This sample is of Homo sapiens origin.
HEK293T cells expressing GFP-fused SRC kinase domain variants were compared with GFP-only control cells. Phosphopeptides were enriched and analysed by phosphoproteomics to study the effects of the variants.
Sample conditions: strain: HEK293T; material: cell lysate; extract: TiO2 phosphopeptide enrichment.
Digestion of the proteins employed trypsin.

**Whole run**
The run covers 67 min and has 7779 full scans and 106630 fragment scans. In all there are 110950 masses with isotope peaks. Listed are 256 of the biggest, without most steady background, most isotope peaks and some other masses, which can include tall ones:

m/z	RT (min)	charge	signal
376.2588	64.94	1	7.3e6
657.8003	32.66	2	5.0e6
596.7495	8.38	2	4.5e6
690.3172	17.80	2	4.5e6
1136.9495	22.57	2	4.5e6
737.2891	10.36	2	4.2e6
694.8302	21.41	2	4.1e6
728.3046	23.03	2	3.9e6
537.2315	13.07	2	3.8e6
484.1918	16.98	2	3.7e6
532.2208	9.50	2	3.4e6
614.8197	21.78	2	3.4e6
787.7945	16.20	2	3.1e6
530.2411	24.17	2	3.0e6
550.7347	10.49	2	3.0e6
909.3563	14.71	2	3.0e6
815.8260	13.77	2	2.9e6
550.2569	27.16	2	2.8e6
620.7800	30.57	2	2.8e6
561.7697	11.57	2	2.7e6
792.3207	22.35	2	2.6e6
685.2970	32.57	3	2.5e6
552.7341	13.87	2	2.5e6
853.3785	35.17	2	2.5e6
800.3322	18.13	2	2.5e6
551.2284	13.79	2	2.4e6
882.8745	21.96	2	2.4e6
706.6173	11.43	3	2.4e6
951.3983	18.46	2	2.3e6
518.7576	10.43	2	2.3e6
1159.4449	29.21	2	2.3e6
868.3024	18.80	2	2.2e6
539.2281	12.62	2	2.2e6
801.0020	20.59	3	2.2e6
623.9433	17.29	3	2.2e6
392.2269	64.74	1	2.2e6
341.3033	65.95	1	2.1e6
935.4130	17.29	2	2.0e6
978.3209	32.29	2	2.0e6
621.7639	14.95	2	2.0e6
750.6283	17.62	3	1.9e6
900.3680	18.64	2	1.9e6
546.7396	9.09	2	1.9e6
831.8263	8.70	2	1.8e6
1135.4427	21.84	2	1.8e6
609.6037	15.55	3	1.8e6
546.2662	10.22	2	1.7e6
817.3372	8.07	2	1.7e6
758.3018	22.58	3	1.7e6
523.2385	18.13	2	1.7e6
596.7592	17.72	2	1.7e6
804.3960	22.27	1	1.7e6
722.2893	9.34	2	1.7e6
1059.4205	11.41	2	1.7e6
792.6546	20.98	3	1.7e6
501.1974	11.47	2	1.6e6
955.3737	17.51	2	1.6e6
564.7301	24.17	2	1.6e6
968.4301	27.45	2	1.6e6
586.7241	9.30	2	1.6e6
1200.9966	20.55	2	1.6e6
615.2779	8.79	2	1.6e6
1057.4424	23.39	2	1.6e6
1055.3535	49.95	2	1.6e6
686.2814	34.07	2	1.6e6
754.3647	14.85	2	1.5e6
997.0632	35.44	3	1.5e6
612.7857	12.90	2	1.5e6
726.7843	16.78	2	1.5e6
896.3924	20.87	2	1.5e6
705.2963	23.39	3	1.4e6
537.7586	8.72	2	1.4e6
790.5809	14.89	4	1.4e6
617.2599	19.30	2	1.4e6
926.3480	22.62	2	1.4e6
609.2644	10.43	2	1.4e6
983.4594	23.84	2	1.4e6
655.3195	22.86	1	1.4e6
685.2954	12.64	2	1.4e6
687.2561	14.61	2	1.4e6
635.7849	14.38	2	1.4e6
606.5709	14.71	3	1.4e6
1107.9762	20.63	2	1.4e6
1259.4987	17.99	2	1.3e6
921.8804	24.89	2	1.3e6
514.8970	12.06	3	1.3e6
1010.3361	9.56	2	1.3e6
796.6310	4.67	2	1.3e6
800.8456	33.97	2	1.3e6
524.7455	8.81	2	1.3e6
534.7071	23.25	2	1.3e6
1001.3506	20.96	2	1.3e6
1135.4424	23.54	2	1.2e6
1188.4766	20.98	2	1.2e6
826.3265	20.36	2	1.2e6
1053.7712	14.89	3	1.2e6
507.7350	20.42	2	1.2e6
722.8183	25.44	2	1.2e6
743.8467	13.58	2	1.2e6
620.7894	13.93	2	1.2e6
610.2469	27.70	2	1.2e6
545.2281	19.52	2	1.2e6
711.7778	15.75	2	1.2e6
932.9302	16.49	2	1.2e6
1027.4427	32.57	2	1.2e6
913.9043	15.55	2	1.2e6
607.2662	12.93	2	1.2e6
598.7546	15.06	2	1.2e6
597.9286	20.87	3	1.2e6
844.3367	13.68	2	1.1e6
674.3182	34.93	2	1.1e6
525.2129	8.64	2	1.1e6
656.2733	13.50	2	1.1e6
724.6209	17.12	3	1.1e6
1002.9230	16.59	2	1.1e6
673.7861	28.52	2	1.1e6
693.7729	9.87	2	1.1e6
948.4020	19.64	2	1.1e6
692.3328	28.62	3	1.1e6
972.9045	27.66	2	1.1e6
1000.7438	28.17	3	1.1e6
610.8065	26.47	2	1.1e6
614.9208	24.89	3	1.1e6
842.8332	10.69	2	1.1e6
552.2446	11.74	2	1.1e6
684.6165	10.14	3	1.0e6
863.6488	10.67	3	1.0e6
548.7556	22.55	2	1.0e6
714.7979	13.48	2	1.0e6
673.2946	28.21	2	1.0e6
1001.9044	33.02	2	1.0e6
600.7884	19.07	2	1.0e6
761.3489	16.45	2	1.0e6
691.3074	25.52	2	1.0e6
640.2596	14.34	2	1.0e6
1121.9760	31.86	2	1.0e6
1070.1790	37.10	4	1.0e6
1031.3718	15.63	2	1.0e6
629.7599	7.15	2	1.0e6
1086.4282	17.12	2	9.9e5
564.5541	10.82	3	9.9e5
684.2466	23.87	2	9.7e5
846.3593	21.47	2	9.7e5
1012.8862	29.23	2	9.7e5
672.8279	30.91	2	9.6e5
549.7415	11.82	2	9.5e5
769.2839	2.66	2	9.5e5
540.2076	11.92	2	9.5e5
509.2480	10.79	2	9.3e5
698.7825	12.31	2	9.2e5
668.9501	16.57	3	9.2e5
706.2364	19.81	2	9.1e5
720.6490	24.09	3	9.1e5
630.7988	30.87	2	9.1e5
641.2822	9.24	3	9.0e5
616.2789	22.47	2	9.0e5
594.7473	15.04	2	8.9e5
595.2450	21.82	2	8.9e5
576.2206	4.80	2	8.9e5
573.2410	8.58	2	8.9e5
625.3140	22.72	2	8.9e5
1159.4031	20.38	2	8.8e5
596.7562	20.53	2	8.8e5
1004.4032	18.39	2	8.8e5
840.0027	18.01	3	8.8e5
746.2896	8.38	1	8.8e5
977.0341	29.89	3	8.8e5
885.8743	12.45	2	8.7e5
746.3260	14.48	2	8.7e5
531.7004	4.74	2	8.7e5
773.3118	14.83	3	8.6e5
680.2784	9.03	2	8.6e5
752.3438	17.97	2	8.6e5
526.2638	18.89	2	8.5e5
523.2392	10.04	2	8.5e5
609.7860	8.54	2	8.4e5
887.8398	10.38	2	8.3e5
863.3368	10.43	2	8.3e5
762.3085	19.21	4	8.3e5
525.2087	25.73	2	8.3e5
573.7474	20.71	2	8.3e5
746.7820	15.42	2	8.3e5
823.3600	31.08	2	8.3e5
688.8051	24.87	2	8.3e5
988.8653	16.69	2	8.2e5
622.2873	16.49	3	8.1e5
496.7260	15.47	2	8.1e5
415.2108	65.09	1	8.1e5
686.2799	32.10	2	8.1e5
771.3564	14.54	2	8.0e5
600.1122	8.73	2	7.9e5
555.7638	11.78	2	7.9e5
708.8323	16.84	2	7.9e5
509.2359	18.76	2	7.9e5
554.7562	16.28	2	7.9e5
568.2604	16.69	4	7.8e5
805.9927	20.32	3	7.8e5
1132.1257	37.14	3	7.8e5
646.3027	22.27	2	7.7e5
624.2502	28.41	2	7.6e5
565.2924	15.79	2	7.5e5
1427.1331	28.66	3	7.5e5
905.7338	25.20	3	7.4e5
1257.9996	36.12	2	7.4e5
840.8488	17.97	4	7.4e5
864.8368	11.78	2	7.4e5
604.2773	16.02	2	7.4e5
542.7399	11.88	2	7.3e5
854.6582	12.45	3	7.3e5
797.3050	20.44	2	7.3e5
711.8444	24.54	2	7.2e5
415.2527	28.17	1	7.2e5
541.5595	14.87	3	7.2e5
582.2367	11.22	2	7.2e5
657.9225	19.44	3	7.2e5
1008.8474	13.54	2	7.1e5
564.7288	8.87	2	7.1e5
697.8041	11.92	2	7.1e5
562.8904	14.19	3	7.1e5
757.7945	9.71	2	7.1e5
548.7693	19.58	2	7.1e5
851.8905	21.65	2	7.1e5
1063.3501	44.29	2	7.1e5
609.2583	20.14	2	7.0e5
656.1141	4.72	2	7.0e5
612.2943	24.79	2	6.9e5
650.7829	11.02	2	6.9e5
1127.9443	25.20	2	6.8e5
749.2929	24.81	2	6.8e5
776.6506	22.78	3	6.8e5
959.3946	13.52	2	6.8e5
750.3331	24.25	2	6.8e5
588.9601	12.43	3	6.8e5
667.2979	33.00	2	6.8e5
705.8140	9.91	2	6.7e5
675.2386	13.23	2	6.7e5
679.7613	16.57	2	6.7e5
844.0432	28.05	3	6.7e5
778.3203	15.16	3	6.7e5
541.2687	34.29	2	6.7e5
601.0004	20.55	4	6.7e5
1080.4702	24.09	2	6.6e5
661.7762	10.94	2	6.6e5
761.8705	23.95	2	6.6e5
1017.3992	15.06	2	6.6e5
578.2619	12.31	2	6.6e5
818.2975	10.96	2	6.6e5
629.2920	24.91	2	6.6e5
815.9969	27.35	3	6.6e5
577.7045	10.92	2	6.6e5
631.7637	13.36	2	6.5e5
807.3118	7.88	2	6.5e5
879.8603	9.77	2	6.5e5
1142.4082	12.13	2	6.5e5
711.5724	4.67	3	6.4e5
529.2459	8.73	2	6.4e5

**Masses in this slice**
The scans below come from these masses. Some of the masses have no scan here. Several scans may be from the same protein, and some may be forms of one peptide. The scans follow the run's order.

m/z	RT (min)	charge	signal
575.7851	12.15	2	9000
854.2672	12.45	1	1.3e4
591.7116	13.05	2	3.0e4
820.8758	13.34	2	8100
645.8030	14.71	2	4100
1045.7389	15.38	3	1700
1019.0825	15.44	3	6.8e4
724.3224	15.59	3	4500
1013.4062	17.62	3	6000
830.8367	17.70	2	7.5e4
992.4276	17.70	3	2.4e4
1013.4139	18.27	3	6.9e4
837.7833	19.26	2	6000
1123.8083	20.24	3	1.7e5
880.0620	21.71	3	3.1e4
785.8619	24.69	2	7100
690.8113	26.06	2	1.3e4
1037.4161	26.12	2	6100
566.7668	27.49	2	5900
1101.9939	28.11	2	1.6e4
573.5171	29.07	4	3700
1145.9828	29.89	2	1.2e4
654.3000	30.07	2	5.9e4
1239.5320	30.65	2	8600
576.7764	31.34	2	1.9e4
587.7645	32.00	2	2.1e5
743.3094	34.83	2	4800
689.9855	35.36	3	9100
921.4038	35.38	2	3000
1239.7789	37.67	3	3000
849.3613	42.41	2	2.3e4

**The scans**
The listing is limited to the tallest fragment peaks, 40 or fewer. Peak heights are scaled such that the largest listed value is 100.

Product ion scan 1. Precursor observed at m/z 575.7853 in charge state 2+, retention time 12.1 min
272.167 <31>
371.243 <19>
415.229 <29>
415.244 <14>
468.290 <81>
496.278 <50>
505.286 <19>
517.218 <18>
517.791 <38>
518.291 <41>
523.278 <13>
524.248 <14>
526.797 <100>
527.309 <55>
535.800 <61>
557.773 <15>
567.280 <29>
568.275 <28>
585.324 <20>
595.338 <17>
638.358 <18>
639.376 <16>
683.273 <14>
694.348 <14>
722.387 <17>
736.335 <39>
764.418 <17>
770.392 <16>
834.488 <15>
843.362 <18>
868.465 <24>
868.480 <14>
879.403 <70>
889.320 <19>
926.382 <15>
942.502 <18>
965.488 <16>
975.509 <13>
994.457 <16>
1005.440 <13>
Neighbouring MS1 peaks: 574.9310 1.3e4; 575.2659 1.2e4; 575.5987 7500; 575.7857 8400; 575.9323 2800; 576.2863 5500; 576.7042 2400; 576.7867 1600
Candidate: KGTQTS(+79.97)PVPR, probability 80%; else KGTQT(+79.97)SPVPR, probability 10%
Protein: Zinc finger protein 423 (ZNF423, Q2M1K9)
Annotation for the leading candidate:
y2: 272.167
y3: 371.243
y4: 468.290
y6: 736.335
b4: 415.229
b6: 683.273
y6-H3PO4: 638.358
y9-NH3: 1005.440
precursor-H3PO4 2+: 526.797

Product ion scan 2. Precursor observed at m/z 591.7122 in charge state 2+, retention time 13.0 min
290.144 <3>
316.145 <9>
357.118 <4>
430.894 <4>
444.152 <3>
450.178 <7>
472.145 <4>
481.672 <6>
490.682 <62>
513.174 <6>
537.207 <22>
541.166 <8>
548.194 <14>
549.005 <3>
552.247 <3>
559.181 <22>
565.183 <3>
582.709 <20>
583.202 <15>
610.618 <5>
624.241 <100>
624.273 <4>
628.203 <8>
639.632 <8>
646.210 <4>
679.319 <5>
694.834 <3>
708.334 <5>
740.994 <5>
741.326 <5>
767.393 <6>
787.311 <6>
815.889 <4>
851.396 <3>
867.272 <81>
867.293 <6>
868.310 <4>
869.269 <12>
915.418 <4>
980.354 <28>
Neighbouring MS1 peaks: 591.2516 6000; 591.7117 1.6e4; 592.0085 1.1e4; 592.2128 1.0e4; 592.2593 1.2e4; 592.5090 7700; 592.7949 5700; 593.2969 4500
Candidate: SDLY(+79.97)SSC(+57.02)DR, probability 99%
Protein: RNA binding motif protein, X-linked-like-1 (RBMXL1, Q96E39)
Annotation:
y2: 290.144
y3: 450.178
y4: 537.207
y5: 624.241
y6: 867.272
y7: 980.354
y7 2+: 490.682
y8 2+: 548.194
b3: 316.145
b4: 559.181
b5: 646.210
y7-H2O 2+: 481.672
b4-H2O: 541.166
b5-H2O: 628.203
precursor-H2O 2+: 582.709
precursor-NH3 2+: 583.202
internal LY(+79.97)S: 444.152
internal DLY(+79.97): 472.145

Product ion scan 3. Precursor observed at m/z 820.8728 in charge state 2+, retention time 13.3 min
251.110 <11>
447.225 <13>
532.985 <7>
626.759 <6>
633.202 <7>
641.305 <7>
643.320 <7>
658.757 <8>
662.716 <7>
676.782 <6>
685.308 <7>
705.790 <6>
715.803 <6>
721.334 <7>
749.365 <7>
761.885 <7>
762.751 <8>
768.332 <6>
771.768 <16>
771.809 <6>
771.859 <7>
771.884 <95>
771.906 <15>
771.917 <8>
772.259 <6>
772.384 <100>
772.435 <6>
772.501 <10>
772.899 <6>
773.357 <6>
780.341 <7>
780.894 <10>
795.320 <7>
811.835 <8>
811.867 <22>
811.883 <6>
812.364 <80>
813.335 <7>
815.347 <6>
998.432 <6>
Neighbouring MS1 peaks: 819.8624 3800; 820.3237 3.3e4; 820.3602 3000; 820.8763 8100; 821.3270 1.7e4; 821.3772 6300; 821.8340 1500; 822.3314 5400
Candidate: EAASQRPLSSS(+79.97)ASNR, probability 20%; else EAASQRPLS(+79.97)SSASNR, probability 20%; else EAASQRPLSS(+79.97)SASNR, probability 10%; else EAASQRPLSSSAS(+79.97)NR, probability 5%; else none of these, probability 45%
Protein: E3 ubiquitin-protein ligase HECTD1 (HECTD1, Q9ULT8), if the peptide is right
Annotation for the leading candidate:
y4: 447.225
y9: 998.432
y12 2+: 685.308
b6: 643.320
precursor-H3PO4 2+: 771.884
precursor-H2O 2+: 811.867
precursor-NH3 2+: 812.364

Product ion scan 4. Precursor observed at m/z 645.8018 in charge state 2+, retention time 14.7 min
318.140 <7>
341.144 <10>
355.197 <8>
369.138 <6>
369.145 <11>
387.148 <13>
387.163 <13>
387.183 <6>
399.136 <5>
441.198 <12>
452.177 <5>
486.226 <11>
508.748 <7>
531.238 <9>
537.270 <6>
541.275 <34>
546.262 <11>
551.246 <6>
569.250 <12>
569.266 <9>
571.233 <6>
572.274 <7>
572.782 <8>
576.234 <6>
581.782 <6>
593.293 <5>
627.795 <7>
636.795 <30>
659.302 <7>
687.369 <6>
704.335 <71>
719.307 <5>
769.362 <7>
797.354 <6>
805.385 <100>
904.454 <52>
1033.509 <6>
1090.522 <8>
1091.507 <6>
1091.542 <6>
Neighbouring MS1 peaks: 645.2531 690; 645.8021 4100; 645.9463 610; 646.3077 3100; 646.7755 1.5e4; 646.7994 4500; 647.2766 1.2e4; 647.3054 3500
Candidate: Q(+0.98)AGEVTYADAHK, probability 90%
Protein: Serine/arginine-rich splicing factor 4 (SRSF4, Q08170) (or a close relative)
Annotation:
y5: 541.275
y6: 704.335
y7: 805.385
y8: 904.454
y9: 1033.509
y10: 1090.522
b4: 387.148
b5: 486.226
y9-NH3 2+: 508.748
y11-H2O 2+: 572.274
b4-H2O: 369.138
b6-H2O: 569.250
precursor-H2O 2+: 636.795

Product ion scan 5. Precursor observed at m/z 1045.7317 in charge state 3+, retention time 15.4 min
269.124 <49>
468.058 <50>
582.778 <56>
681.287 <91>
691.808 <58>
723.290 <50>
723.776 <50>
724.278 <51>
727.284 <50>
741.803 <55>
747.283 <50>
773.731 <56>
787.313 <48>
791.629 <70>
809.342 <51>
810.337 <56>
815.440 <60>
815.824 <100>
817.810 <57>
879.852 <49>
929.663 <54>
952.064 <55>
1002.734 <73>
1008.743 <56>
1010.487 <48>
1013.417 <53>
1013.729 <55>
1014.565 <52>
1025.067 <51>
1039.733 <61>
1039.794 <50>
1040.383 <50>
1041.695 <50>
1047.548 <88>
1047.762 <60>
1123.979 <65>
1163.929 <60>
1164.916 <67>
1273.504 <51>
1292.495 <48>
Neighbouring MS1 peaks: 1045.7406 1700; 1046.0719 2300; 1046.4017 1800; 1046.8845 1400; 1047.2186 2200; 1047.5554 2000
Candidate: QSSYSQQPYNNQGQQQNMES(+79.97)SGS(+79.97)QGGR, probability 25%; else QSSYSQQPYNNQGQQQNMES(+79.97)S(+79.97)GSQGGR, probability 15%; else QSSYSQQPYNNQGQQQNMESS(+79.97)GS(+79.97)QGGR, probability 10%; else none of these, probability 50%
Protein: TATA-binding protein-associated factor 2N (TAF15, Q92804), if the peptide is right
Annotation for the leading candidate:
y20 2+: 1163.929
b6: 681.287
b7: 809.342
precursor-H2O 3+: 1039.733

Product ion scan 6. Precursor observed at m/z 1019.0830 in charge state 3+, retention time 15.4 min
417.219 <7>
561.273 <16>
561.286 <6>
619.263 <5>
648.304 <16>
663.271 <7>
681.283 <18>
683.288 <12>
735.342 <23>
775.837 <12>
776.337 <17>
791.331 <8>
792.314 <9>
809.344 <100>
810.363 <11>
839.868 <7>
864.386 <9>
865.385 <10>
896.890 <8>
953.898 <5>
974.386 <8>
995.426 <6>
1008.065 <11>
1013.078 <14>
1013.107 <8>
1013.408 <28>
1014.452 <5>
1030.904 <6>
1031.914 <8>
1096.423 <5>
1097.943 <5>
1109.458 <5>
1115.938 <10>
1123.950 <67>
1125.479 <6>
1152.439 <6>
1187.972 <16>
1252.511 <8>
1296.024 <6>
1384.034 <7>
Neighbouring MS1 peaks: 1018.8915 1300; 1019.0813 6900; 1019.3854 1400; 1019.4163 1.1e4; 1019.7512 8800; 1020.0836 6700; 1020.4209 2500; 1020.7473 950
Candidate: QSSYSQQPY(+79.97)NNQGQQQNMESSGSQGGR, probability 99%
Protein: TATA-binding protein-associated factor 2N (TAF15, Q92804)
Annotation:
y4: 417.219
y6: 561.273
y7: 648.304
y8: 735.342
y9: 864.386
y10: 995.426
y11: 1109.458
y12 2+: 619.263
y13 2+: 683.288
y15 2+: 775.837
y16 2+: 839.868
y17 2+: 896.890
y18 2+: 953.898
y20 2+: 1123.950
y21 2+: 1187.972
b6: 681.283
b7: 809.344
b6-H2O: 663.271
b7-H2O: 791.331
b7-NH3: 792.314
precursor-H2O 3+: 1013.078
precursor-NH3 3+: 1013.408
y15 2+ M+1: 776.337

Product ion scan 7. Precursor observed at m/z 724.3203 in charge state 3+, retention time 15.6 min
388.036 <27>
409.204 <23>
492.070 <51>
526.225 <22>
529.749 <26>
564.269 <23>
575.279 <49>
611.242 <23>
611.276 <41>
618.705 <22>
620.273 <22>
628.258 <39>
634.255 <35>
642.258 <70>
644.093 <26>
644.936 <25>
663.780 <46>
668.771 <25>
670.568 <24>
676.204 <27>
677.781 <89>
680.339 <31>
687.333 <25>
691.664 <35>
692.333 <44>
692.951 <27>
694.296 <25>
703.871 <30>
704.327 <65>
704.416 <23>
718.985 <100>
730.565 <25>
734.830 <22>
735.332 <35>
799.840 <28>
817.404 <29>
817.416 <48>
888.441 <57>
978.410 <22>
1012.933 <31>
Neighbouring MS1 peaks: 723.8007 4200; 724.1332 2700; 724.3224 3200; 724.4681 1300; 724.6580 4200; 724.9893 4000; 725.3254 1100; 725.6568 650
Candidate: KKEENS(+79.97)TEEQALEDQNAK, probability 60%; else KKEENST(+79.97)EEQALEDQNAK, probability 30%
Protein: Something about silencing protein 10 (UTP3, Q9NQZ2)
Annotation for the leading candidate:
y5: 575.279
y6: 704.327
y7: 817.404
y7 2+: 409.204
y8: 888.441
b10 2+: 642.258
b11 2+: 677.781
b17 2+: 1012.933
y10-H2O 2+: 564.269
b11-H2O 2+: 668.771
precursor-H3PO4 3+: 691.664

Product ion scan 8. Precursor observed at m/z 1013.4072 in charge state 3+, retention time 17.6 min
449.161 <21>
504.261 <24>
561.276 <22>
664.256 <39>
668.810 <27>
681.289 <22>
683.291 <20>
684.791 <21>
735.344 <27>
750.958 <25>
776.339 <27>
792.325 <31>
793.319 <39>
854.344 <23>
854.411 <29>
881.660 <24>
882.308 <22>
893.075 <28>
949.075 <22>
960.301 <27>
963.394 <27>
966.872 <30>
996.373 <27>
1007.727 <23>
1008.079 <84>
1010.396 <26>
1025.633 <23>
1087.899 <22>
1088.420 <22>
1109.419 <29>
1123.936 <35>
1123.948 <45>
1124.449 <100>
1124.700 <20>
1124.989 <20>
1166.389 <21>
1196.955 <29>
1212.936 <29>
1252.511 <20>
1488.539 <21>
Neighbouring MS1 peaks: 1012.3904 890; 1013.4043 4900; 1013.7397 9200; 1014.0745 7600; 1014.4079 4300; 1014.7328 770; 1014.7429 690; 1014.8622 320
Compared with scan 6, this peptide measures about 17.03 Da lighter. Shared peaks include that scan's y6, y8, y13 2+ and y20 2+. Shifted by that mass: that scan's b6 to 664.256, b7 to 792.325.
Candidate: (-17.03)-QSSYSQQPY(+79.97)NNQGQQQNMESSGSQGGR, probability 85%; else none of these, probability 15%
Protein: TATA-binding protein-associated factor 2N (TAF15, Q92804)
Annotation:
y5: 504.261
y6: 561.276
y8: 735.344
y13 2+: 683.291
y20 2+: 1123.948
b4: 449.161
b6: 664.256
b7: 792.325
b12: 1488.539
precursor-NH3 3+: 1007.727
y20 2+ M+1: 1124.449

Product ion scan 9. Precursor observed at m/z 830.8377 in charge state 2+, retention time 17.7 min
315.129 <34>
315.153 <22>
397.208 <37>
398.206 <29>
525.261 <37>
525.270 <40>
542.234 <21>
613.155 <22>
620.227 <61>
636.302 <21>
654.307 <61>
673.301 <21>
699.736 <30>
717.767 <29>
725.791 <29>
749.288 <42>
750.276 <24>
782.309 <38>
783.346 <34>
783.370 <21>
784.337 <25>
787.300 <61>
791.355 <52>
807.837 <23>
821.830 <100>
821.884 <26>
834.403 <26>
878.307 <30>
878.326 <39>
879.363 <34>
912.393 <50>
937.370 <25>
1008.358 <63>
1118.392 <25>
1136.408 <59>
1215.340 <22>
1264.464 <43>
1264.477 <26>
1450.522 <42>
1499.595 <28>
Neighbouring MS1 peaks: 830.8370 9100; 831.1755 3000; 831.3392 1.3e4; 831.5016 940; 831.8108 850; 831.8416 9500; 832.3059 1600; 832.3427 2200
Candidate: PIGEQEEEEY(+79.97)ETK, probability 99%
Protein: E3 ubiquitin-protein ligase HECTD1 (HECTD1, Q9ULT8)
Annotation:
y4: 620.227
y5: 749.288
y6: 878.326
y8: 1136.408
y9: 1264.464
y11: 1450.522
y12 2+: 782.309
b4: 397.208
b5: 525.270
b6: 654.307
b7: 783.346
b8: 912.393
y8-H2O: 1118.392
b6-H2O: 636.302
precursor-H2O 2+: 821.830
internal GEQ: 315.129

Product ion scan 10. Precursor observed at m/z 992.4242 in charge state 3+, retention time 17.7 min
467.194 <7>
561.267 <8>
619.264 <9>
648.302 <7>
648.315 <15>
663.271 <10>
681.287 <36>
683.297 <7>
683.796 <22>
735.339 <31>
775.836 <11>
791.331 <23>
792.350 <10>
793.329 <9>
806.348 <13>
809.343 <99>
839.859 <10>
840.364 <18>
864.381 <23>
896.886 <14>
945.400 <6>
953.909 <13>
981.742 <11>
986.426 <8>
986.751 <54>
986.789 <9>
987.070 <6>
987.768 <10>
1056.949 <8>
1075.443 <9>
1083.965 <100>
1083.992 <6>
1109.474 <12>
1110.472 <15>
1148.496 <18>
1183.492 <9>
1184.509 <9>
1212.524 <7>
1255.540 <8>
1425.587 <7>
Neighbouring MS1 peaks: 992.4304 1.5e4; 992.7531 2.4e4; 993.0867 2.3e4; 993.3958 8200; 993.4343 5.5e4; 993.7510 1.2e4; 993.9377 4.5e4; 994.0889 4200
Compared with scan 6, this peptide measures about 79.98 Da lighter. Recurring here: scan 6's y9, y11, y12 2+, y13 2+, y15 2+, y16 2+, y17 2+ and y18 2+. Moved by the same mass, divided by the ion's charge: that scan's y20 2+ to 1083.965.
Candidate: QSSYSQQPYNNQGQQQNMESSGSQGGR, probability 99%
Protein: TATA-binding protein-associated factor 2N (TAF15, Q92804)
Annotation:
y6: 561.267
y7: 648.302
y8: 735.339
y9: 864.381
y11: 1109.474
y12 2+: 619.264
y13 2+: 683.297
y15 2+: 775.836
y16 2+: 839.859
y17 2+: 896.886
y18 2+: 953.909
y20 2+: 1083.965
y23 2+: 1255.540
b6: 681.287
b7: 809.343
b10: 1183.492
b12: 1425.587
y18-NH3 2+: 945.400
y20-NH3 2+: 1075.443
b6-H2O: 663.271
b7-H2O: 791.331
precursor-H2O 3+: 986.426
precursor-NH3 3+: 986.751
y16 2+ M+1: 840.364
y11 M+1: 1110.472

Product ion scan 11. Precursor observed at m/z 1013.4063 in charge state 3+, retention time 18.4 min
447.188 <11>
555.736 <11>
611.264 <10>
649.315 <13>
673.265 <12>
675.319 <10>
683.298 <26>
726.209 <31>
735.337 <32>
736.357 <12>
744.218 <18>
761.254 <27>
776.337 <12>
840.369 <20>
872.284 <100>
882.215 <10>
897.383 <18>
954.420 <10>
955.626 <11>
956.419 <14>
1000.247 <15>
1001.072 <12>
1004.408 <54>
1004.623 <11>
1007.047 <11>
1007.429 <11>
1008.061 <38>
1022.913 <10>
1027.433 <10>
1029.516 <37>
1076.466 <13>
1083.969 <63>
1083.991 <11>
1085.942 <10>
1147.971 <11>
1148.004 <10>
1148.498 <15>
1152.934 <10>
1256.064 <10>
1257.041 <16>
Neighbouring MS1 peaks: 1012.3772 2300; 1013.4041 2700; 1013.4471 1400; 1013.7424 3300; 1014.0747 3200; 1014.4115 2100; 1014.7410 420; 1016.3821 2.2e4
Against scan 10, the neutral mass is about 62.95 Da heavier. Shared peaks include scan 10's y8, y13 2+ and y20 2+. Moved by the same mass: that scan's b6 to 744.218, b7 to 872.284.
Candidate: (-17.03)-QSSY(+79.97)SQQPYNNQGQQQNMESSGSQGGR, probability 60%; else none of these, probability 40%
Protein: TATA-binding protein-associated factor 2N (TAF15, Q92804), if the peptide is right
Annotation:
y8: 735.337
y13 2+: 683.298
y20 2+: 1083.969
y21 2+: 1148.004
b6: 744.218
b7: 872.284
b6-H2O: 726.209
y21 2+ M+1: 1148.498

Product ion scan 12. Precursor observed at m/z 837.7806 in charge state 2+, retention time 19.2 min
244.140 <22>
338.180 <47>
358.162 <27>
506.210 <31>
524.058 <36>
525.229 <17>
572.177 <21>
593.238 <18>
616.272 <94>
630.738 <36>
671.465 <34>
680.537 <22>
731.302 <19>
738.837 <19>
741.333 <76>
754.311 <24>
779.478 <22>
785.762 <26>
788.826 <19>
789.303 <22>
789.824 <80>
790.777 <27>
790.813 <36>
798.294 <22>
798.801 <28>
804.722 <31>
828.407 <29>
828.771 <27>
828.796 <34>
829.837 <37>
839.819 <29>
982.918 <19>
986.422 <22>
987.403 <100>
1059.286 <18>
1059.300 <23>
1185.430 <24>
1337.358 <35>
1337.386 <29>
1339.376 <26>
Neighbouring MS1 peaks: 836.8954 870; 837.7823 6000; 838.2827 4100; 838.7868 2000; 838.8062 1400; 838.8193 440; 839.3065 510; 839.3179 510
Candidate: GY(+79.97)DRY(+79.97)EDYDYR, probability 90%
Protein: Transformer-2 protein homolog alpha (TRA2A, Q13595)
Annotation:
y2: 338.180
y4: 616.272
y5: 731.302
b4: 572.177
b7: 1059.286
b9: 1337.386
precursor-H2O 2+: 828.771

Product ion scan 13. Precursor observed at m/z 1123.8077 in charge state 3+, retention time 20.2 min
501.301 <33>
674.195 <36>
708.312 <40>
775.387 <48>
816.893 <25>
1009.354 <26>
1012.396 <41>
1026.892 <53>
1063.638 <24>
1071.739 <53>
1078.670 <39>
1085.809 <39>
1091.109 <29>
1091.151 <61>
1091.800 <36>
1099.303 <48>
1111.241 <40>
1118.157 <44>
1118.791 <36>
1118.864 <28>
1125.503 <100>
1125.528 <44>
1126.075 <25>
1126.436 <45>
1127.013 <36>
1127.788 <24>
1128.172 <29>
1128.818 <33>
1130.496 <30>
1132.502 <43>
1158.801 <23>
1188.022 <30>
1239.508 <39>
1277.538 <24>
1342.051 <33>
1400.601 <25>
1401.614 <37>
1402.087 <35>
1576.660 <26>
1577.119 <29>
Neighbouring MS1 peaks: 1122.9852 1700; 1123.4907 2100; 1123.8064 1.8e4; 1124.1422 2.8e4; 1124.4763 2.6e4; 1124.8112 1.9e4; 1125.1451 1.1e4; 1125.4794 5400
Candidate: VSTLAGPS(+79.97)SDDENEEESKPEKEDEPQEDAK, probability 35%; else VSTLAGPSS(+79.97)DDENEEESKPEKEDEPQEDAK, probability 20%; else none of these, probability 45%
Protein: E3 ubiquitin-protein ligase HECTD1 (HECTD1, Q9ULT8), if the peptide is right
Annotation for the leading candidate:
y19 2+: 1130.496
y20 2+: 1188.022
b12: 1239.508
b23 2+: 1277.538
b24 2+: 1342.051
b28 2+: 1576.660
y25-H3PO4 2+: 1400.601
precursor-H3PO4 3+: 1091.151
precursor-NH3 3+: 1118.157

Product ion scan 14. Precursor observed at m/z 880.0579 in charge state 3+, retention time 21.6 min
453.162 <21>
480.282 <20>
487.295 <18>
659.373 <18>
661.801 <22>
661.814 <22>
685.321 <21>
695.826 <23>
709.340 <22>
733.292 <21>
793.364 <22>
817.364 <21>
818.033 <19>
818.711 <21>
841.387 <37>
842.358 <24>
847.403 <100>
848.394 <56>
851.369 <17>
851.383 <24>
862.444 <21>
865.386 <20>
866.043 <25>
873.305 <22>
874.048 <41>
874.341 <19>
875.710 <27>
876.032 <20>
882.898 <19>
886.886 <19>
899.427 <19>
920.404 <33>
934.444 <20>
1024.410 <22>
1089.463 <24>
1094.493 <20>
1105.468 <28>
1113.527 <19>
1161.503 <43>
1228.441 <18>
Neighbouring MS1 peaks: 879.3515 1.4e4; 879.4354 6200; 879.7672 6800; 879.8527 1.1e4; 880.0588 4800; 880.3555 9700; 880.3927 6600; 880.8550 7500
Candidate: STQIENQHQGAQDTSDLMS(+79.97)PSKR, probability 50%; else STQIENQHQGAQDTS(+79.97)DLMSPSKR, probability 5%; else none of these, probability 45%
Protein: Integrator complex subunit 10 (INTS10, Q9NVR2), if the peptide is right
Annotation for the leading candidate:
y4: 487.295
y20 2+: 1161.503
y21 3+: 817.364
b12 2+: 661.814
y13-H3PO4 2+: 709.340
y15-NH3 2+: 842.358
y17-H3PO4 2+: 934.444
b8-H2O: 920.404
precursor-H3PO4 3+: 847.403
precursor-H2O 3+: 874.048

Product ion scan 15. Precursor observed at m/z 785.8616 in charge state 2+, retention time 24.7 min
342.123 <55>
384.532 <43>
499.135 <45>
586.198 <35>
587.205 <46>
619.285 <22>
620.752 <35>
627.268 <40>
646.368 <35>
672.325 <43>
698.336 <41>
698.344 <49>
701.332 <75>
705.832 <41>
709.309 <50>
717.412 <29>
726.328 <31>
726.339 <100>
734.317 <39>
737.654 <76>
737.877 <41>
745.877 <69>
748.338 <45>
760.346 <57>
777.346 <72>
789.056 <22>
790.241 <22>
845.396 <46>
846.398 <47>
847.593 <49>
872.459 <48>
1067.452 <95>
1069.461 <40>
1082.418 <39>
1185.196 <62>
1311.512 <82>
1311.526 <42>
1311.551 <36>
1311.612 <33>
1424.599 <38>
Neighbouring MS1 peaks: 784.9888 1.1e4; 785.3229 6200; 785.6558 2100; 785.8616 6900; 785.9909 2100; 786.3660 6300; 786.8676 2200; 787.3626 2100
Candidate: LRNY(+79.97)VPEDEDLK, probability 99%
Protein: Coiled-coil domain-containing protein 12 (CCDC12, Q8WUD4)
Annotation:
y5: 619.285
y6: 748.338
y7: 845.396
b4: 627.268
b5: 726.328
b8: 1067.452
b10: 1311.526
b11: 1424.599
b5-NH3: 709.309
a5: 698.336
precursor-NH3 2+: 777.346
internal PEDED: 586.198
y7 M+1: 846.398

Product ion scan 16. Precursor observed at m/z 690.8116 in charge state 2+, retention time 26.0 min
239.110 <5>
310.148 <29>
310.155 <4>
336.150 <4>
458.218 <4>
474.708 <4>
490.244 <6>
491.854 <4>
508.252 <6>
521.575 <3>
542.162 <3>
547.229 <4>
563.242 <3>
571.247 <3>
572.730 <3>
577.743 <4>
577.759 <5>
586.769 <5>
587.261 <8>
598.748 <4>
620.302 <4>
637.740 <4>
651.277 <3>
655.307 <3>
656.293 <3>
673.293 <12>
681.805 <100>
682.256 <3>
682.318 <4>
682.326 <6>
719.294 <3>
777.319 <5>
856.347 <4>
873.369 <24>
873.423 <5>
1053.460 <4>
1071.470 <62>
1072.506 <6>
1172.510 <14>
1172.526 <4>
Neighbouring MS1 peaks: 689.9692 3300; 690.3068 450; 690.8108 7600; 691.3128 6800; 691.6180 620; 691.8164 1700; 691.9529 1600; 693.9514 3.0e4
Candidate: AHTPTPGIY(+79.97)MGR, probability 80%; else none of these, probability 20%
Protein: Transformer-2 protein homolog alpha (TRA2A, Q13595), if the peptide is right
Annotation:
y5: 719.294
y7: 873.369
y9: 1071.470
y10: 1172.510
b3: 310.148
b5: 508.252
y7-NH3: 856.347
y9-H2O: 1053.460
y10-H2O 2+: 577.759
b5-H2O: 490.244
precursor-H2O 2+: 681.805

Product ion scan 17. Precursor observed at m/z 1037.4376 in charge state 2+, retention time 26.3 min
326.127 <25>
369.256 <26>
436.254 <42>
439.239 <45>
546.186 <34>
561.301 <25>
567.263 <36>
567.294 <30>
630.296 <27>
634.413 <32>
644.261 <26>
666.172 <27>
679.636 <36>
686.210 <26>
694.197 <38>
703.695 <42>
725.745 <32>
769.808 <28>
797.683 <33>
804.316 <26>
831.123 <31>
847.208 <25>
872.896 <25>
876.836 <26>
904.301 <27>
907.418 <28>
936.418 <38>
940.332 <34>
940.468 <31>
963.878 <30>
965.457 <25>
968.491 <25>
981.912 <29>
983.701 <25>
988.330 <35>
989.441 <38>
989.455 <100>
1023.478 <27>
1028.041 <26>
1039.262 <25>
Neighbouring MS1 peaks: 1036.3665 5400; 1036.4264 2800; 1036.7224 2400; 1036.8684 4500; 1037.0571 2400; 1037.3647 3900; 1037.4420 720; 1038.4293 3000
Candidate: unknown

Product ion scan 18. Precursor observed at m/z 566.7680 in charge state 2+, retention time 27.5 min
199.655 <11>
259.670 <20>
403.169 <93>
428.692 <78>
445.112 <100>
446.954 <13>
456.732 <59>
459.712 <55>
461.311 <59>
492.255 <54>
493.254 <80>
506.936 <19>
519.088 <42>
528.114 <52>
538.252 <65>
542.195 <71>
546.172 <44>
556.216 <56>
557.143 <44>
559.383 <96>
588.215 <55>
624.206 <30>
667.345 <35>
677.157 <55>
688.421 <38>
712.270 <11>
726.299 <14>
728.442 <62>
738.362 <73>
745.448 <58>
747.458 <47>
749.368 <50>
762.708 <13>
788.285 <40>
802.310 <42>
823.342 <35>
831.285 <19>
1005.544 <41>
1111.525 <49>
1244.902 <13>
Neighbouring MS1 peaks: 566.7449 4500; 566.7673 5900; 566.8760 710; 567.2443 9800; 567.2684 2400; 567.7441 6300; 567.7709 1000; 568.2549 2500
Candidate: GSY(+79.97)GEVTLVK, probability 75%; else GS(+79.97)YGEVTLVK, probability 15%
Protein: Serine/threonine-protein kinase Nek4 (NEK4, P51957)
Annotation for the leading candidate:
y5: 559.383
y6: 688.421
y7: 745.448
y9 2+: 538.252
b4: 445.112

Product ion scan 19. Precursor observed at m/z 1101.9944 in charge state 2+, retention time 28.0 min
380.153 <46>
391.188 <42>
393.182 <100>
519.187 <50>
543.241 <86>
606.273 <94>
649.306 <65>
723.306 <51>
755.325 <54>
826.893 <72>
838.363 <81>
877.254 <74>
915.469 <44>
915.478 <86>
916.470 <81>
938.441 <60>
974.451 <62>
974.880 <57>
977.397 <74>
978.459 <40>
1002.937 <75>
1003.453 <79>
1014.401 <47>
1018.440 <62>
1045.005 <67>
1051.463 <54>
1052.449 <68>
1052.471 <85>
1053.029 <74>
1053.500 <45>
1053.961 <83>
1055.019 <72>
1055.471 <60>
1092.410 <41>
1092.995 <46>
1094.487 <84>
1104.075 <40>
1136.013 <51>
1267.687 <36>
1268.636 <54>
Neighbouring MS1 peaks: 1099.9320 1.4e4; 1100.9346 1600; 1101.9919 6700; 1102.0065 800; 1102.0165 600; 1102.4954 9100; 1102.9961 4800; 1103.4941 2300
Candidate: TPESQPDT(+79.97)PPGTPLVSQDEK, probability 75%; else TPESQPDTPPGT(+79.97)PLVSQDEK, probability 10%; else none of these, probability 15%
Protein: Bifunctional polynucleotide phosphatase/kinase (PNKP, Q96T60)
Annotation for the leading candidate:
y3: 391.188
y5: 606.273
y8: 915.478
y17 2+: 938.441
y18 2+: 1002.937
y19 2+: 1051.463
b5: 543.241
b7: 755.325
b8-H3PO4: 838.363
precursor-H2O 2+: 1092.995

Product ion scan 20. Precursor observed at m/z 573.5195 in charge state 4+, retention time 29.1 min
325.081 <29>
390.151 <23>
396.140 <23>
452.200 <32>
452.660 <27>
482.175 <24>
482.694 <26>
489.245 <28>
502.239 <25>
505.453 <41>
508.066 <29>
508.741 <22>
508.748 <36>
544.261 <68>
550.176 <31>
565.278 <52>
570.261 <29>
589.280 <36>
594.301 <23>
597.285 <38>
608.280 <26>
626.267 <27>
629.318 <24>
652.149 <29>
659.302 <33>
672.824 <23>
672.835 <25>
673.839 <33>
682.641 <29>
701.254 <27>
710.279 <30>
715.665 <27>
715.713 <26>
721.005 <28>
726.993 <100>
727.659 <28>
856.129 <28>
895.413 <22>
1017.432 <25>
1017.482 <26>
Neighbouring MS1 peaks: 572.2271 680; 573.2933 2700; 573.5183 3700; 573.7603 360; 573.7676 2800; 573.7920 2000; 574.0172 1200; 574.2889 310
Candidate: IDSHHDNQSAVAELDRLY(+79.97)K, probability 90%
Protein: Apoptosis-stimulating of p53 protein 2 (TP53BP2, Q13625)
Annotation:
y7 2+: 508.748
y8 2+: 544.261
y10 2+: 629.318
y11 2+: 672.835
y16 3+: 659.302
b18 3+: 715.665

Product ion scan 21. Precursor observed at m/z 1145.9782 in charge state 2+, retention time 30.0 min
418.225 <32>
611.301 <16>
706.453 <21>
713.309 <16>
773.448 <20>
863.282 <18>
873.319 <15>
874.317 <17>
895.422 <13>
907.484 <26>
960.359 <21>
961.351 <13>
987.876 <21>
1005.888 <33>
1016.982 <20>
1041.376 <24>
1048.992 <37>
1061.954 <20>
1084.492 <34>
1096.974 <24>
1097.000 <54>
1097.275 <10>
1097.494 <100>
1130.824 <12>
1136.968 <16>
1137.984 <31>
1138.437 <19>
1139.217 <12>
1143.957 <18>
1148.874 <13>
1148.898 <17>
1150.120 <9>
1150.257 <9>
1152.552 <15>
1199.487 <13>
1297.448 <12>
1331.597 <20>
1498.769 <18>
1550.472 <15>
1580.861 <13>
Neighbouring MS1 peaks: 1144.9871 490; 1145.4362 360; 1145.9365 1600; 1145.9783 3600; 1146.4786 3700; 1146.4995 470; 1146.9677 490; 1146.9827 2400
Candidate: KGSSSS(+79.97)VC(+57.02)SVAS(+79.97)SSDISLGSTK, probability 10%; else KGSS(+79.97)SSVC(+57.02)SVAS(+79.97)SSDISLGSTK, probability 10%; else KGSSS(+79.97)SVC(+57.02)SVAS(+79.97)SSDISLGSTK, probability 10%; else KGS(+79.97)SSSVC(+57.02)SVAS(+79.97)SSDISLGSTK, probability 5%; else none of these, probability 65%
Protein: E3 ubiquitin-protein ligase HECTD1 (HECTD1, Q9ULT8), if the peptide is right
Annotation for the leading candidate:
y9: 907.484
y13: 1331.597
b8: 873.319
b9: 960.359
b12: 1297.448
b12-H3PO4: 1199.487
precursor-H3PO4 2+: 1097.000
precursor-H2O 2+: 1136.968
b8 M+1: 874.317
precursor-H3PO4 2+ M+1: 1097.494

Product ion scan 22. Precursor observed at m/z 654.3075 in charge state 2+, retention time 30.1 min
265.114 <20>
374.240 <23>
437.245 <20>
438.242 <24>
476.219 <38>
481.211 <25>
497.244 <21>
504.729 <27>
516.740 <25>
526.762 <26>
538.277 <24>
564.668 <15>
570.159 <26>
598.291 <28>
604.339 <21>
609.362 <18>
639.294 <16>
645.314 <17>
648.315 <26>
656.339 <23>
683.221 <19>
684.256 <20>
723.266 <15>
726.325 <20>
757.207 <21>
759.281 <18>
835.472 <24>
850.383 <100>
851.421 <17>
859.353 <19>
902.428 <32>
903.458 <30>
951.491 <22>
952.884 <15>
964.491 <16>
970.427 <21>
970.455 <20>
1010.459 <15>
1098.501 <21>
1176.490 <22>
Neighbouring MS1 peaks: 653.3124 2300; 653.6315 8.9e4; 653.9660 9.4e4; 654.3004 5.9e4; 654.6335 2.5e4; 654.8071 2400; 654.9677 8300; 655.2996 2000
Candidate: IGEGTY(+79.97)GIVYR, probability 85%; else IGEGTYGIVY(+79.97)R, probability 10%
Protein: Cyclin-dependent kinase 10 (CDK10, Q15131)
Annotation for the leading candidate:
y3: 437.245
y6: 850.383
y7 2+: 476.219
y8 2+: 504.729
b9: 970.427

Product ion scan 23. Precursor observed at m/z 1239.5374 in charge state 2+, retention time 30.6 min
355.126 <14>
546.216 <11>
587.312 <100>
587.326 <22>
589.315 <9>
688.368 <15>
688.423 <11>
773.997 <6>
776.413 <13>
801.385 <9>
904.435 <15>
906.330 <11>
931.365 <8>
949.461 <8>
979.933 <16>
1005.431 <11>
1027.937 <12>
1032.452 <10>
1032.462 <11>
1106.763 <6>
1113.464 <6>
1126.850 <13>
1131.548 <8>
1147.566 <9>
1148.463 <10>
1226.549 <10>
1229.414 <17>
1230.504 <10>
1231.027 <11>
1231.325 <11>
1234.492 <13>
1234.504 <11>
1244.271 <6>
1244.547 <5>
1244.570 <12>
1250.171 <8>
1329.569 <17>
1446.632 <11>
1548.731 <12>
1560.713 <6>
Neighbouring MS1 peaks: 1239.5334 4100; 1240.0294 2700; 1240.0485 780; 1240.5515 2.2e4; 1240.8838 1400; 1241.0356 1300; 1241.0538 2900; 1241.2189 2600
Candidate: NSVDEQEETVISY(+79.97)ESTPEVSR, probability 60%; else NSVDEQEETVIS(+79.97)YESTPEVSR, probability 25%; else none of these, probability 15%
Protein: Pleckstrin homology domain-containing family A member 5 (PLEKHA5, Q9HAU0)
Annotation for the leading candidate:
y5: 587.312
y6: 688.368
y8: 904.435
y10: 1234.504
y12: 1446.632
b8: 931.365
b11: 1244.570
y11-H2O: 1329.569
b10-H2O: 1113.464
b11-H2O: 1226.549
precursor-H2O 2+: 1230.504
precursor-NH3 2+: 1231.027

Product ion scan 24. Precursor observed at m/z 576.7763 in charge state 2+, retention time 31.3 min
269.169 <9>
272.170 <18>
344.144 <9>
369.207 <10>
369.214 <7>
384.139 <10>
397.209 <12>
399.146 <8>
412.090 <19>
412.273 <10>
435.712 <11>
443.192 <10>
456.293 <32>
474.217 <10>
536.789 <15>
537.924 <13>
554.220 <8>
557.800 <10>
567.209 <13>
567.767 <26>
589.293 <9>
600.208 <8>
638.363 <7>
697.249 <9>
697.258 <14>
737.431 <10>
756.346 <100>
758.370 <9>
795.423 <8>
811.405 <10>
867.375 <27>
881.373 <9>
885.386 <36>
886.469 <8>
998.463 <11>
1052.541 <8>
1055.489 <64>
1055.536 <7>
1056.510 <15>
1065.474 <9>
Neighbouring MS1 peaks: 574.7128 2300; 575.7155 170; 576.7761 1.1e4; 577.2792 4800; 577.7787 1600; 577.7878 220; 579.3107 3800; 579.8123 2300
Candidate: PGLEGY(+79.97)ALPR, probability 99%
Protein: DNA replication licensing factor MCM5 (MCM5, P33992)
Annotation:
y2: 272.170
y4: 456.293
y6: 756.346
y7: 885.386
y7 2+: 443.192
y8: 998.463
y9: 1055.489
b4: 397.209
b6: 697.258
b8: 881.373
y7-H2O: 867.375
a4: 369.214
precursor-H2O 2+: 567.767

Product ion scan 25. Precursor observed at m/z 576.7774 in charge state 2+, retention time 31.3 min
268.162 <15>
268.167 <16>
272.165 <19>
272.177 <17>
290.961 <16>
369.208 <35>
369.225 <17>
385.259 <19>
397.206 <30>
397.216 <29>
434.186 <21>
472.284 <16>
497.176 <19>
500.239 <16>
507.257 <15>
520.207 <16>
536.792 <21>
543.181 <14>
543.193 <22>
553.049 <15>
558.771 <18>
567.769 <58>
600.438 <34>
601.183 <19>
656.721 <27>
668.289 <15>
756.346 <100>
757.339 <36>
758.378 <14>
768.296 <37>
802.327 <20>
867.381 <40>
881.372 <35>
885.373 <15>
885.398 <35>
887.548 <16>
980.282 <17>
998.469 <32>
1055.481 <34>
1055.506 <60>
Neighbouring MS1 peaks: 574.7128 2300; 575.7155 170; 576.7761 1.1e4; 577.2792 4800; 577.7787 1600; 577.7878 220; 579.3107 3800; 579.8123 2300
The same precursor as scan 24 and at about the same time. The peaks in common include that scan's b4, b8, y6, y7, y8 and y9.
Candidate: PGLEGY(+79.97)ALPR, probability 99%
Protein: DNA replication licensing factor MCM5 (MCM5, P33992)
Annotation:
y3: 385.259
y6: 756.346
y7: 885.398
y8: 998.469
y9: 1055.481
b3: 268.167
b4: 397.206
b7: 768.296
b8: 881.372
y7-H2O: 867.381
y7-H2O 2+: 434.186
precursor-H2O 2+: 567.769
internal LEGY(+79.97): 543.181

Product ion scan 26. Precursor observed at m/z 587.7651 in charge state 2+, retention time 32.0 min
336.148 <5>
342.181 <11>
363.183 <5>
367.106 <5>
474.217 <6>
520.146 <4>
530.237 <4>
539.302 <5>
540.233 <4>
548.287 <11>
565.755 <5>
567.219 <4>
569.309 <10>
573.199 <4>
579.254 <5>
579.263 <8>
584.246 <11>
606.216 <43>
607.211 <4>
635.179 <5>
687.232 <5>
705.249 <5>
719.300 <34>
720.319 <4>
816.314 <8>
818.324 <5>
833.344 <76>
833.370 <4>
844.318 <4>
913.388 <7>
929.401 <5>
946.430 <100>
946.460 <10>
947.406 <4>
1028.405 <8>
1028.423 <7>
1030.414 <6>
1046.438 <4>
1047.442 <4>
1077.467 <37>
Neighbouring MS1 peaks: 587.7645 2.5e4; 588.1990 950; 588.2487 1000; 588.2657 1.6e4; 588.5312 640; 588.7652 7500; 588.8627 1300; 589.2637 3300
Candidate: PMINLY(+79.97)TDK, probability 99%
Protein: TATA-binding protein-associated factor 2N (TAF15, Q92804)
Annotation:
y3: 363.183
y4: 606.216
y5: 719.300
y6: 833.344
y7: 946.430
y8: 1077.467
b3: 342.181
b5: 569.309
b7: 913.388
b8: 1028.423
y6-NH3: 816.314
y7-NH3: 929.401
y8-H2O 2+: 530.237
precursor-NH3 2+: 579.254
internal LY(+79.97)TD: 573.199
internal INLY(+79.97): 584.246

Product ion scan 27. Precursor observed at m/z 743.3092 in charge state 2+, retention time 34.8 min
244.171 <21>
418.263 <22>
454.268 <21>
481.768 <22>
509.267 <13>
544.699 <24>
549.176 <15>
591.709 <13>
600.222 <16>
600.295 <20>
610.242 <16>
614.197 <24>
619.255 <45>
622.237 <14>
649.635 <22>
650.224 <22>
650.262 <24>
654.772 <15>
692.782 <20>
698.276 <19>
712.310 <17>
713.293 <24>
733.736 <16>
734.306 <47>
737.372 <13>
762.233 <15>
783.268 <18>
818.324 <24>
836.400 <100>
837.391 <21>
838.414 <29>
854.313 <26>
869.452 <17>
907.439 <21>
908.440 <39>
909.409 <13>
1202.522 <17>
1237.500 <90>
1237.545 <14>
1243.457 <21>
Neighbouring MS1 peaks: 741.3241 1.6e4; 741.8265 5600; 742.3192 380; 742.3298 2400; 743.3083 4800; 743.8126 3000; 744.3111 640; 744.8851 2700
Candidate: TFSY(+79.97)AGFEMQPK, probability 90%
Protein: T-complex protein 1 subunit eta (CCT7, Q99832)
Annotation:
y7: 836.400
y8: 907.439
y10: 1237.500
y10 2+: 619.255
y11 2+: 692.782
b5: 650.224
b7: 854.313
y10-H2O 2+: 610.242
precursor-H2O 2+: 734.306
internal FSY(+79.97)A: 549.176

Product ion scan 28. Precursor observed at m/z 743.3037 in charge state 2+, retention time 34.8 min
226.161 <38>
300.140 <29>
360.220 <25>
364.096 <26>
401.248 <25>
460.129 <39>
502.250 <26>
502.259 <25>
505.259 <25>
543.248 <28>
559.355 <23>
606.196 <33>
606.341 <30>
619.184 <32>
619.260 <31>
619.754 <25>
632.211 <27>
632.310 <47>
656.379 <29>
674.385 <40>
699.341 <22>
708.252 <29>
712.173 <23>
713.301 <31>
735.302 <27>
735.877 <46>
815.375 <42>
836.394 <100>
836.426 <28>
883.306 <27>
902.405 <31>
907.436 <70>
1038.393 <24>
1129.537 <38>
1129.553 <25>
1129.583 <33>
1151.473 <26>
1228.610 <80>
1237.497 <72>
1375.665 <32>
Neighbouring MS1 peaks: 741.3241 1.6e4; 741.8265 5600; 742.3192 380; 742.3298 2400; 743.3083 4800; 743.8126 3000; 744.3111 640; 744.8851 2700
The same precursor as scan 27 and at about the same time. The peaks in common include that scan's y7, y8, y10 and y10 2+.
Candidate: TFSY(+79.97)AGFEMQPK, probability 70%; else TFS(+79.97)YAGFEMQPK, probability 20%
Protein: T-complex protein 1 subunit eta (CCT7, Q99832)
Annotation for the leading candidate:
y5: 632.310
y7: 836.394
y8: 907.436
y10: 1237.497
y10 2+: 619.260
b5-H2O: 632.211

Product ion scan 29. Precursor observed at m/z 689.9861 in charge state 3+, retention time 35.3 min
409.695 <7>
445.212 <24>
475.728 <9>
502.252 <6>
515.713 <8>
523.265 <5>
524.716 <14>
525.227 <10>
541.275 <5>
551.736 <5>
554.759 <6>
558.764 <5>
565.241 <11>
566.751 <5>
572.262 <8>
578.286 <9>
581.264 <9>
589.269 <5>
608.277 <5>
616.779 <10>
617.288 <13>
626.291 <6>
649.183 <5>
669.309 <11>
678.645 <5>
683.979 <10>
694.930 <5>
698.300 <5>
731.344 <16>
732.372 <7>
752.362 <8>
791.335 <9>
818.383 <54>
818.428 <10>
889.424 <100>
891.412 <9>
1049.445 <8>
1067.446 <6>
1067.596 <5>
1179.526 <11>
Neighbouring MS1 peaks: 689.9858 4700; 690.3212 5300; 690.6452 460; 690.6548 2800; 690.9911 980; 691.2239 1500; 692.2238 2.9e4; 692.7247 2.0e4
Candidate: AKS(+79.97)PTPESSTIASY(+79.97)VTLR, probability 70%; else AKSPT(+79.97)PESSTIASY(+79.97)VTLR, probability 20%
Protein: Pleckstrin homology domain-containing family A member 5 (PLEKHA5, Q9HAU0)
Annotation for the leading candidate:
y5: 731.344
y6: 818.383
y6 2+: 409.695
y7: 889.424
y7 2+: 445.212
y13 2+: 752.362
b5: 565.241
b7: 791.335
b11: 1179.526
b13 2+: 669.309
b10-H2O 2+: 524.716
b11-H3PO4 2+: 541.275
b11-H2O 2+: 581.264
b12-H2O 2+: 616.779
precursor-H2O 3+: 683.979

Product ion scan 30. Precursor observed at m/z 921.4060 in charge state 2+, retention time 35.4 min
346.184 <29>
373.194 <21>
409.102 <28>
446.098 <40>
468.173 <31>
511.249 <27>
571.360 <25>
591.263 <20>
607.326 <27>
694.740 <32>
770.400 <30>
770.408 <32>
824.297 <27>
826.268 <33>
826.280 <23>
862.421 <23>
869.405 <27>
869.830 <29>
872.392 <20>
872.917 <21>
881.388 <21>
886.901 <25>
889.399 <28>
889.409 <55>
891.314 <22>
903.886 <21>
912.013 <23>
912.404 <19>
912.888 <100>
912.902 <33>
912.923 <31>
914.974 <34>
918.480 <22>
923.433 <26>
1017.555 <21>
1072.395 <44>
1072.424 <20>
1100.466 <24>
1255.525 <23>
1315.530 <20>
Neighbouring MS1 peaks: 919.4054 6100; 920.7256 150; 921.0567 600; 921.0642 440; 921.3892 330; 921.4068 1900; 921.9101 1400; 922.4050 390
Candidate: KNEGVIEFVSY(+79.97)SDM(+15.99)K, probability 40%; else KNEGVIEFVSYS(+79.97)DM(+15.99)K, probability 10%; else KNEGVIEFVS(+79.97)YSDM(+15.99)K, probability 5%; else none of these, probability 45%
Protein: Serine/arginine-rich splicing factor 4 (SRSF4, Q08170), if the peptide is right
Annotation for the leading candidate:
y6: 826.268
y8: 1072.395
b7: 770.408
b5-NH3: 511.249
precursor-CH4SO 2+: 889.409
precursor-H2O 2+: 912.404
precursor-NH3 2+: 912.888
internal Y(+79.97)SD: 446.098
precursor-H2O 2+ M+1: 912.902

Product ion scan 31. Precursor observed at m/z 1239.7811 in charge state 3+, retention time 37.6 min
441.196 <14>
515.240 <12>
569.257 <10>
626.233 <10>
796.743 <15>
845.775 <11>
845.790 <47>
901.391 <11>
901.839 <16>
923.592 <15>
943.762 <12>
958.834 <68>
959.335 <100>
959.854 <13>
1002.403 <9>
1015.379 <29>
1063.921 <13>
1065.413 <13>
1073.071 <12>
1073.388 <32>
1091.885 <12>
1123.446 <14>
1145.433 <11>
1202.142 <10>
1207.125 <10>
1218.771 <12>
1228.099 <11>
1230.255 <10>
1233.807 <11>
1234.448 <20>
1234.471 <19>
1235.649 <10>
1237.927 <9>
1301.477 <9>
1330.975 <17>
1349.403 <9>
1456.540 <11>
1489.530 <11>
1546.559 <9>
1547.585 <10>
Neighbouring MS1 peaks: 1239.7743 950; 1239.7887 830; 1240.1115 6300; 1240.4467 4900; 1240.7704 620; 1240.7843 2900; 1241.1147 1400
Candidate: FSEMMNNM(+15.99)GGDEDVDLPEVDGADDDSQDS(+79.97)DDEK, probability 30%; else FSEMMNNM(+15.99)GGDEDVDLPEVDGADDDS(+79.97)QDSDDEK, probability 30%; else none of these, probability 40%
Protein: Prostaglandin E synthase 3 (PTGES3, Q15185), if the peptide is right
Annotation for the leading candidate:
y15 2+: 845.790
y17 2+: 958.834
y18 2+: 1015.379
y27 2+: 1489.530
y28 2+: 1546.559
b5: 626.233
precursor-H3PO4 3+: 1207.125
internal PEVDGA: 569.257
y17 2+ M+1: 959.335

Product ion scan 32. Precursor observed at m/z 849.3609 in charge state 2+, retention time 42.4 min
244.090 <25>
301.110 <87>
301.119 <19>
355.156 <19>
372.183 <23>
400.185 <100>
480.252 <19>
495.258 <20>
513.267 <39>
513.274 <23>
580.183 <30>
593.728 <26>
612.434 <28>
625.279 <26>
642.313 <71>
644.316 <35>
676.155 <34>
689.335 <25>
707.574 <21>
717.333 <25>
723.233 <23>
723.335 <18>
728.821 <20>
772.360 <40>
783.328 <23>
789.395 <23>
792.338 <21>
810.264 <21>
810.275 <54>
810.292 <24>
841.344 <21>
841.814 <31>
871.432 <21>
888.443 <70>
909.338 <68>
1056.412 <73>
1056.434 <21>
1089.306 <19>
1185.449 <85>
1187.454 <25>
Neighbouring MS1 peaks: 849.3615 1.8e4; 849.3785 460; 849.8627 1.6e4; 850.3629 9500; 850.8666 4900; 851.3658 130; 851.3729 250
Candidate: NEGVIEFVSY(+79.97)SDMK, probability 99%
Protein: Serine/arginine-rich splicing factor 4 (SRSF4, Q08170)
Annotation:
y5: 723.233
y6: 810.275
y7: 909.338
y8: 1056.412
y9: 1185.449
y13 2+: 792.338
b2: 244.090
b3: 301.110
b4: 400.185
b5: 513.267
b6: 642.313
b8: 888.443
y13-H2O 2+: 783.328
b5-H2O: 495.258
b6-NH3: 625.279
b7-NH3: 772.360
b8-NH3: 871.432

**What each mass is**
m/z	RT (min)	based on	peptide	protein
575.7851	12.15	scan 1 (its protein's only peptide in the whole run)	KGTQTS(+79.97)PVPR (site uncertain)	ZNF423 (rests on one peptide)
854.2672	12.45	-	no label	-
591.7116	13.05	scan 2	SDLY(+79.97)SSC(+57.02)DR	RBMXL1
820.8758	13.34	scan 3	EAASQRPLSSS(+79.97)ASNR (only a guess)	HECTD1, if the peptide is right
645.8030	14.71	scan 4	Q(+0.98)AGEVTYADAHK	SRSF4 (or a close relative)
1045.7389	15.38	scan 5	QSSYSQQPYNNQGQQQNMES(+79.97)SGS(+79.97)QGGR (only a guess)	TAF15, if the peptide is right
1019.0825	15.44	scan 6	QSSYSQQPY(+79.97)NNQGQQQNMESSGSQGGR	TAF15
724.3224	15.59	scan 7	KKEENS(+79.97)TEEQALEDQNAK (site uncertain)	UTP3
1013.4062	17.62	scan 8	(-17.03)-QSSYSQQPY(+79.97)NNQGQQQNMESSGSQGGR	TAF15
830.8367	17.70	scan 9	PIGEQEEEEY(+79.97)ETK	HECTD1
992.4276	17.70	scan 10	QSSYSQQPYNNQGQQQNMESSGSQGGR	TAF15
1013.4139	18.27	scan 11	(-17.03)-QSSY(+79.97)SQQPYNNQGQQQNMESSGSQGGR (uncertain)	TAF15, if the peptide is right
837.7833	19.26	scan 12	GY(+79.97)DRY(+79.97)EDYDYR	TRA2A
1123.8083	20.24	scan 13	VSTLAGPS(+79.97)SDDENEEESKPEKEDEPQEDAK (only a guess)	HECTD1, if the peptide is right
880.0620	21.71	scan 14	STQIENQHQGAQDTSDLMS(+79.97)PSKR (only a guess)	INTS10, if the peptide is right
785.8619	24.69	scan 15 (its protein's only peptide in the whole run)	LRNY(+79.97)VPEDEDLK	CCDC12 (rests on one peptide)
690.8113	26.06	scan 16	AHTPTPGIY(+79.97)MGR (uncertain)	TRA2A, if the peptide is right
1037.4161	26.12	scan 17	no label	-
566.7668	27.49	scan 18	GSY(+79.97)GEVTLVK (site uncertain)	NEK4
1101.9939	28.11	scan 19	TPESQPDT(+79.97)PPGTPLVSQDEK (site uncertain)	PNKP
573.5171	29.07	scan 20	IDSHHDNQSAVAELDRLY(+79.97)K	TP53BP2
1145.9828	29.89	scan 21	KGSSSS(+79.97)VC(+57.02)SVAS(+79.97)SSDISLGSTK (only a guess)	HECTD1, if the peptide is right
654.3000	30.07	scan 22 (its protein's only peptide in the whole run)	IGEGTY(+79.97)GIVYR (site uncertain)	CDK10 (rests on one peptide)
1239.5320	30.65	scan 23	NSVDEQEETVISY(+79.97)ESTPEVSR (site uncertain)	PLEKHA5
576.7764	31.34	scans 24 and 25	PGLEGY(+79.97)ALPR	MCM5
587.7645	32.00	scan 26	PMINLY(+79.97)TDK	TAF15
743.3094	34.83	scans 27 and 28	TFSY(+79.97)AGFEMQPK	CCT7
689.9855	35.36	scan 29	AKS(+79.97)PTPESSTIASY(+79.97)VTLR (site uncertain)	PLEKHA5
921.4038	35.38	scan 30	KNEGVIEFVSY(+79.97)SDM(+15.99)K (only a guess)	SRSF4, if the peptide is right
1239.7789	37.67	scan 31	FSEMMNNM(+15.99)GGDEDVDLPEVDGADDDSQDS(+79.97)DDEK (only a guess)	PTGES3, if the peptide is right
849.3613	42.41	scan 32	NEGVIEFVSY(+79.97)SDMK	SRSF4

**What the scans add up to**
- Scans 4 and 32: 2 peptides of Serine/arginine-rich splicing factor 4 (SRSF4, Q08170). These scans cover residues 126-137 and 141-154 of its 494 residues. 1 of the peptides could also come from a close relative. Scan 30 may belong here too.
- Scans 6, 8, 10 and 26: 2 peptides of TATA-binding protein-associated factor 2N (TAF15, Q92804). These scans cover residues 75-101 and 269-277 of its 592 residues. Scans 5 and 11 may belong here too.
- Scans 23 and 29: 2 peptides of Pleckstrin homology domain-containing family A member 5 (PLEKHA5, Q9HAU0). These scans cover residues 853-870 and 1059-1079 of its 1116 residues.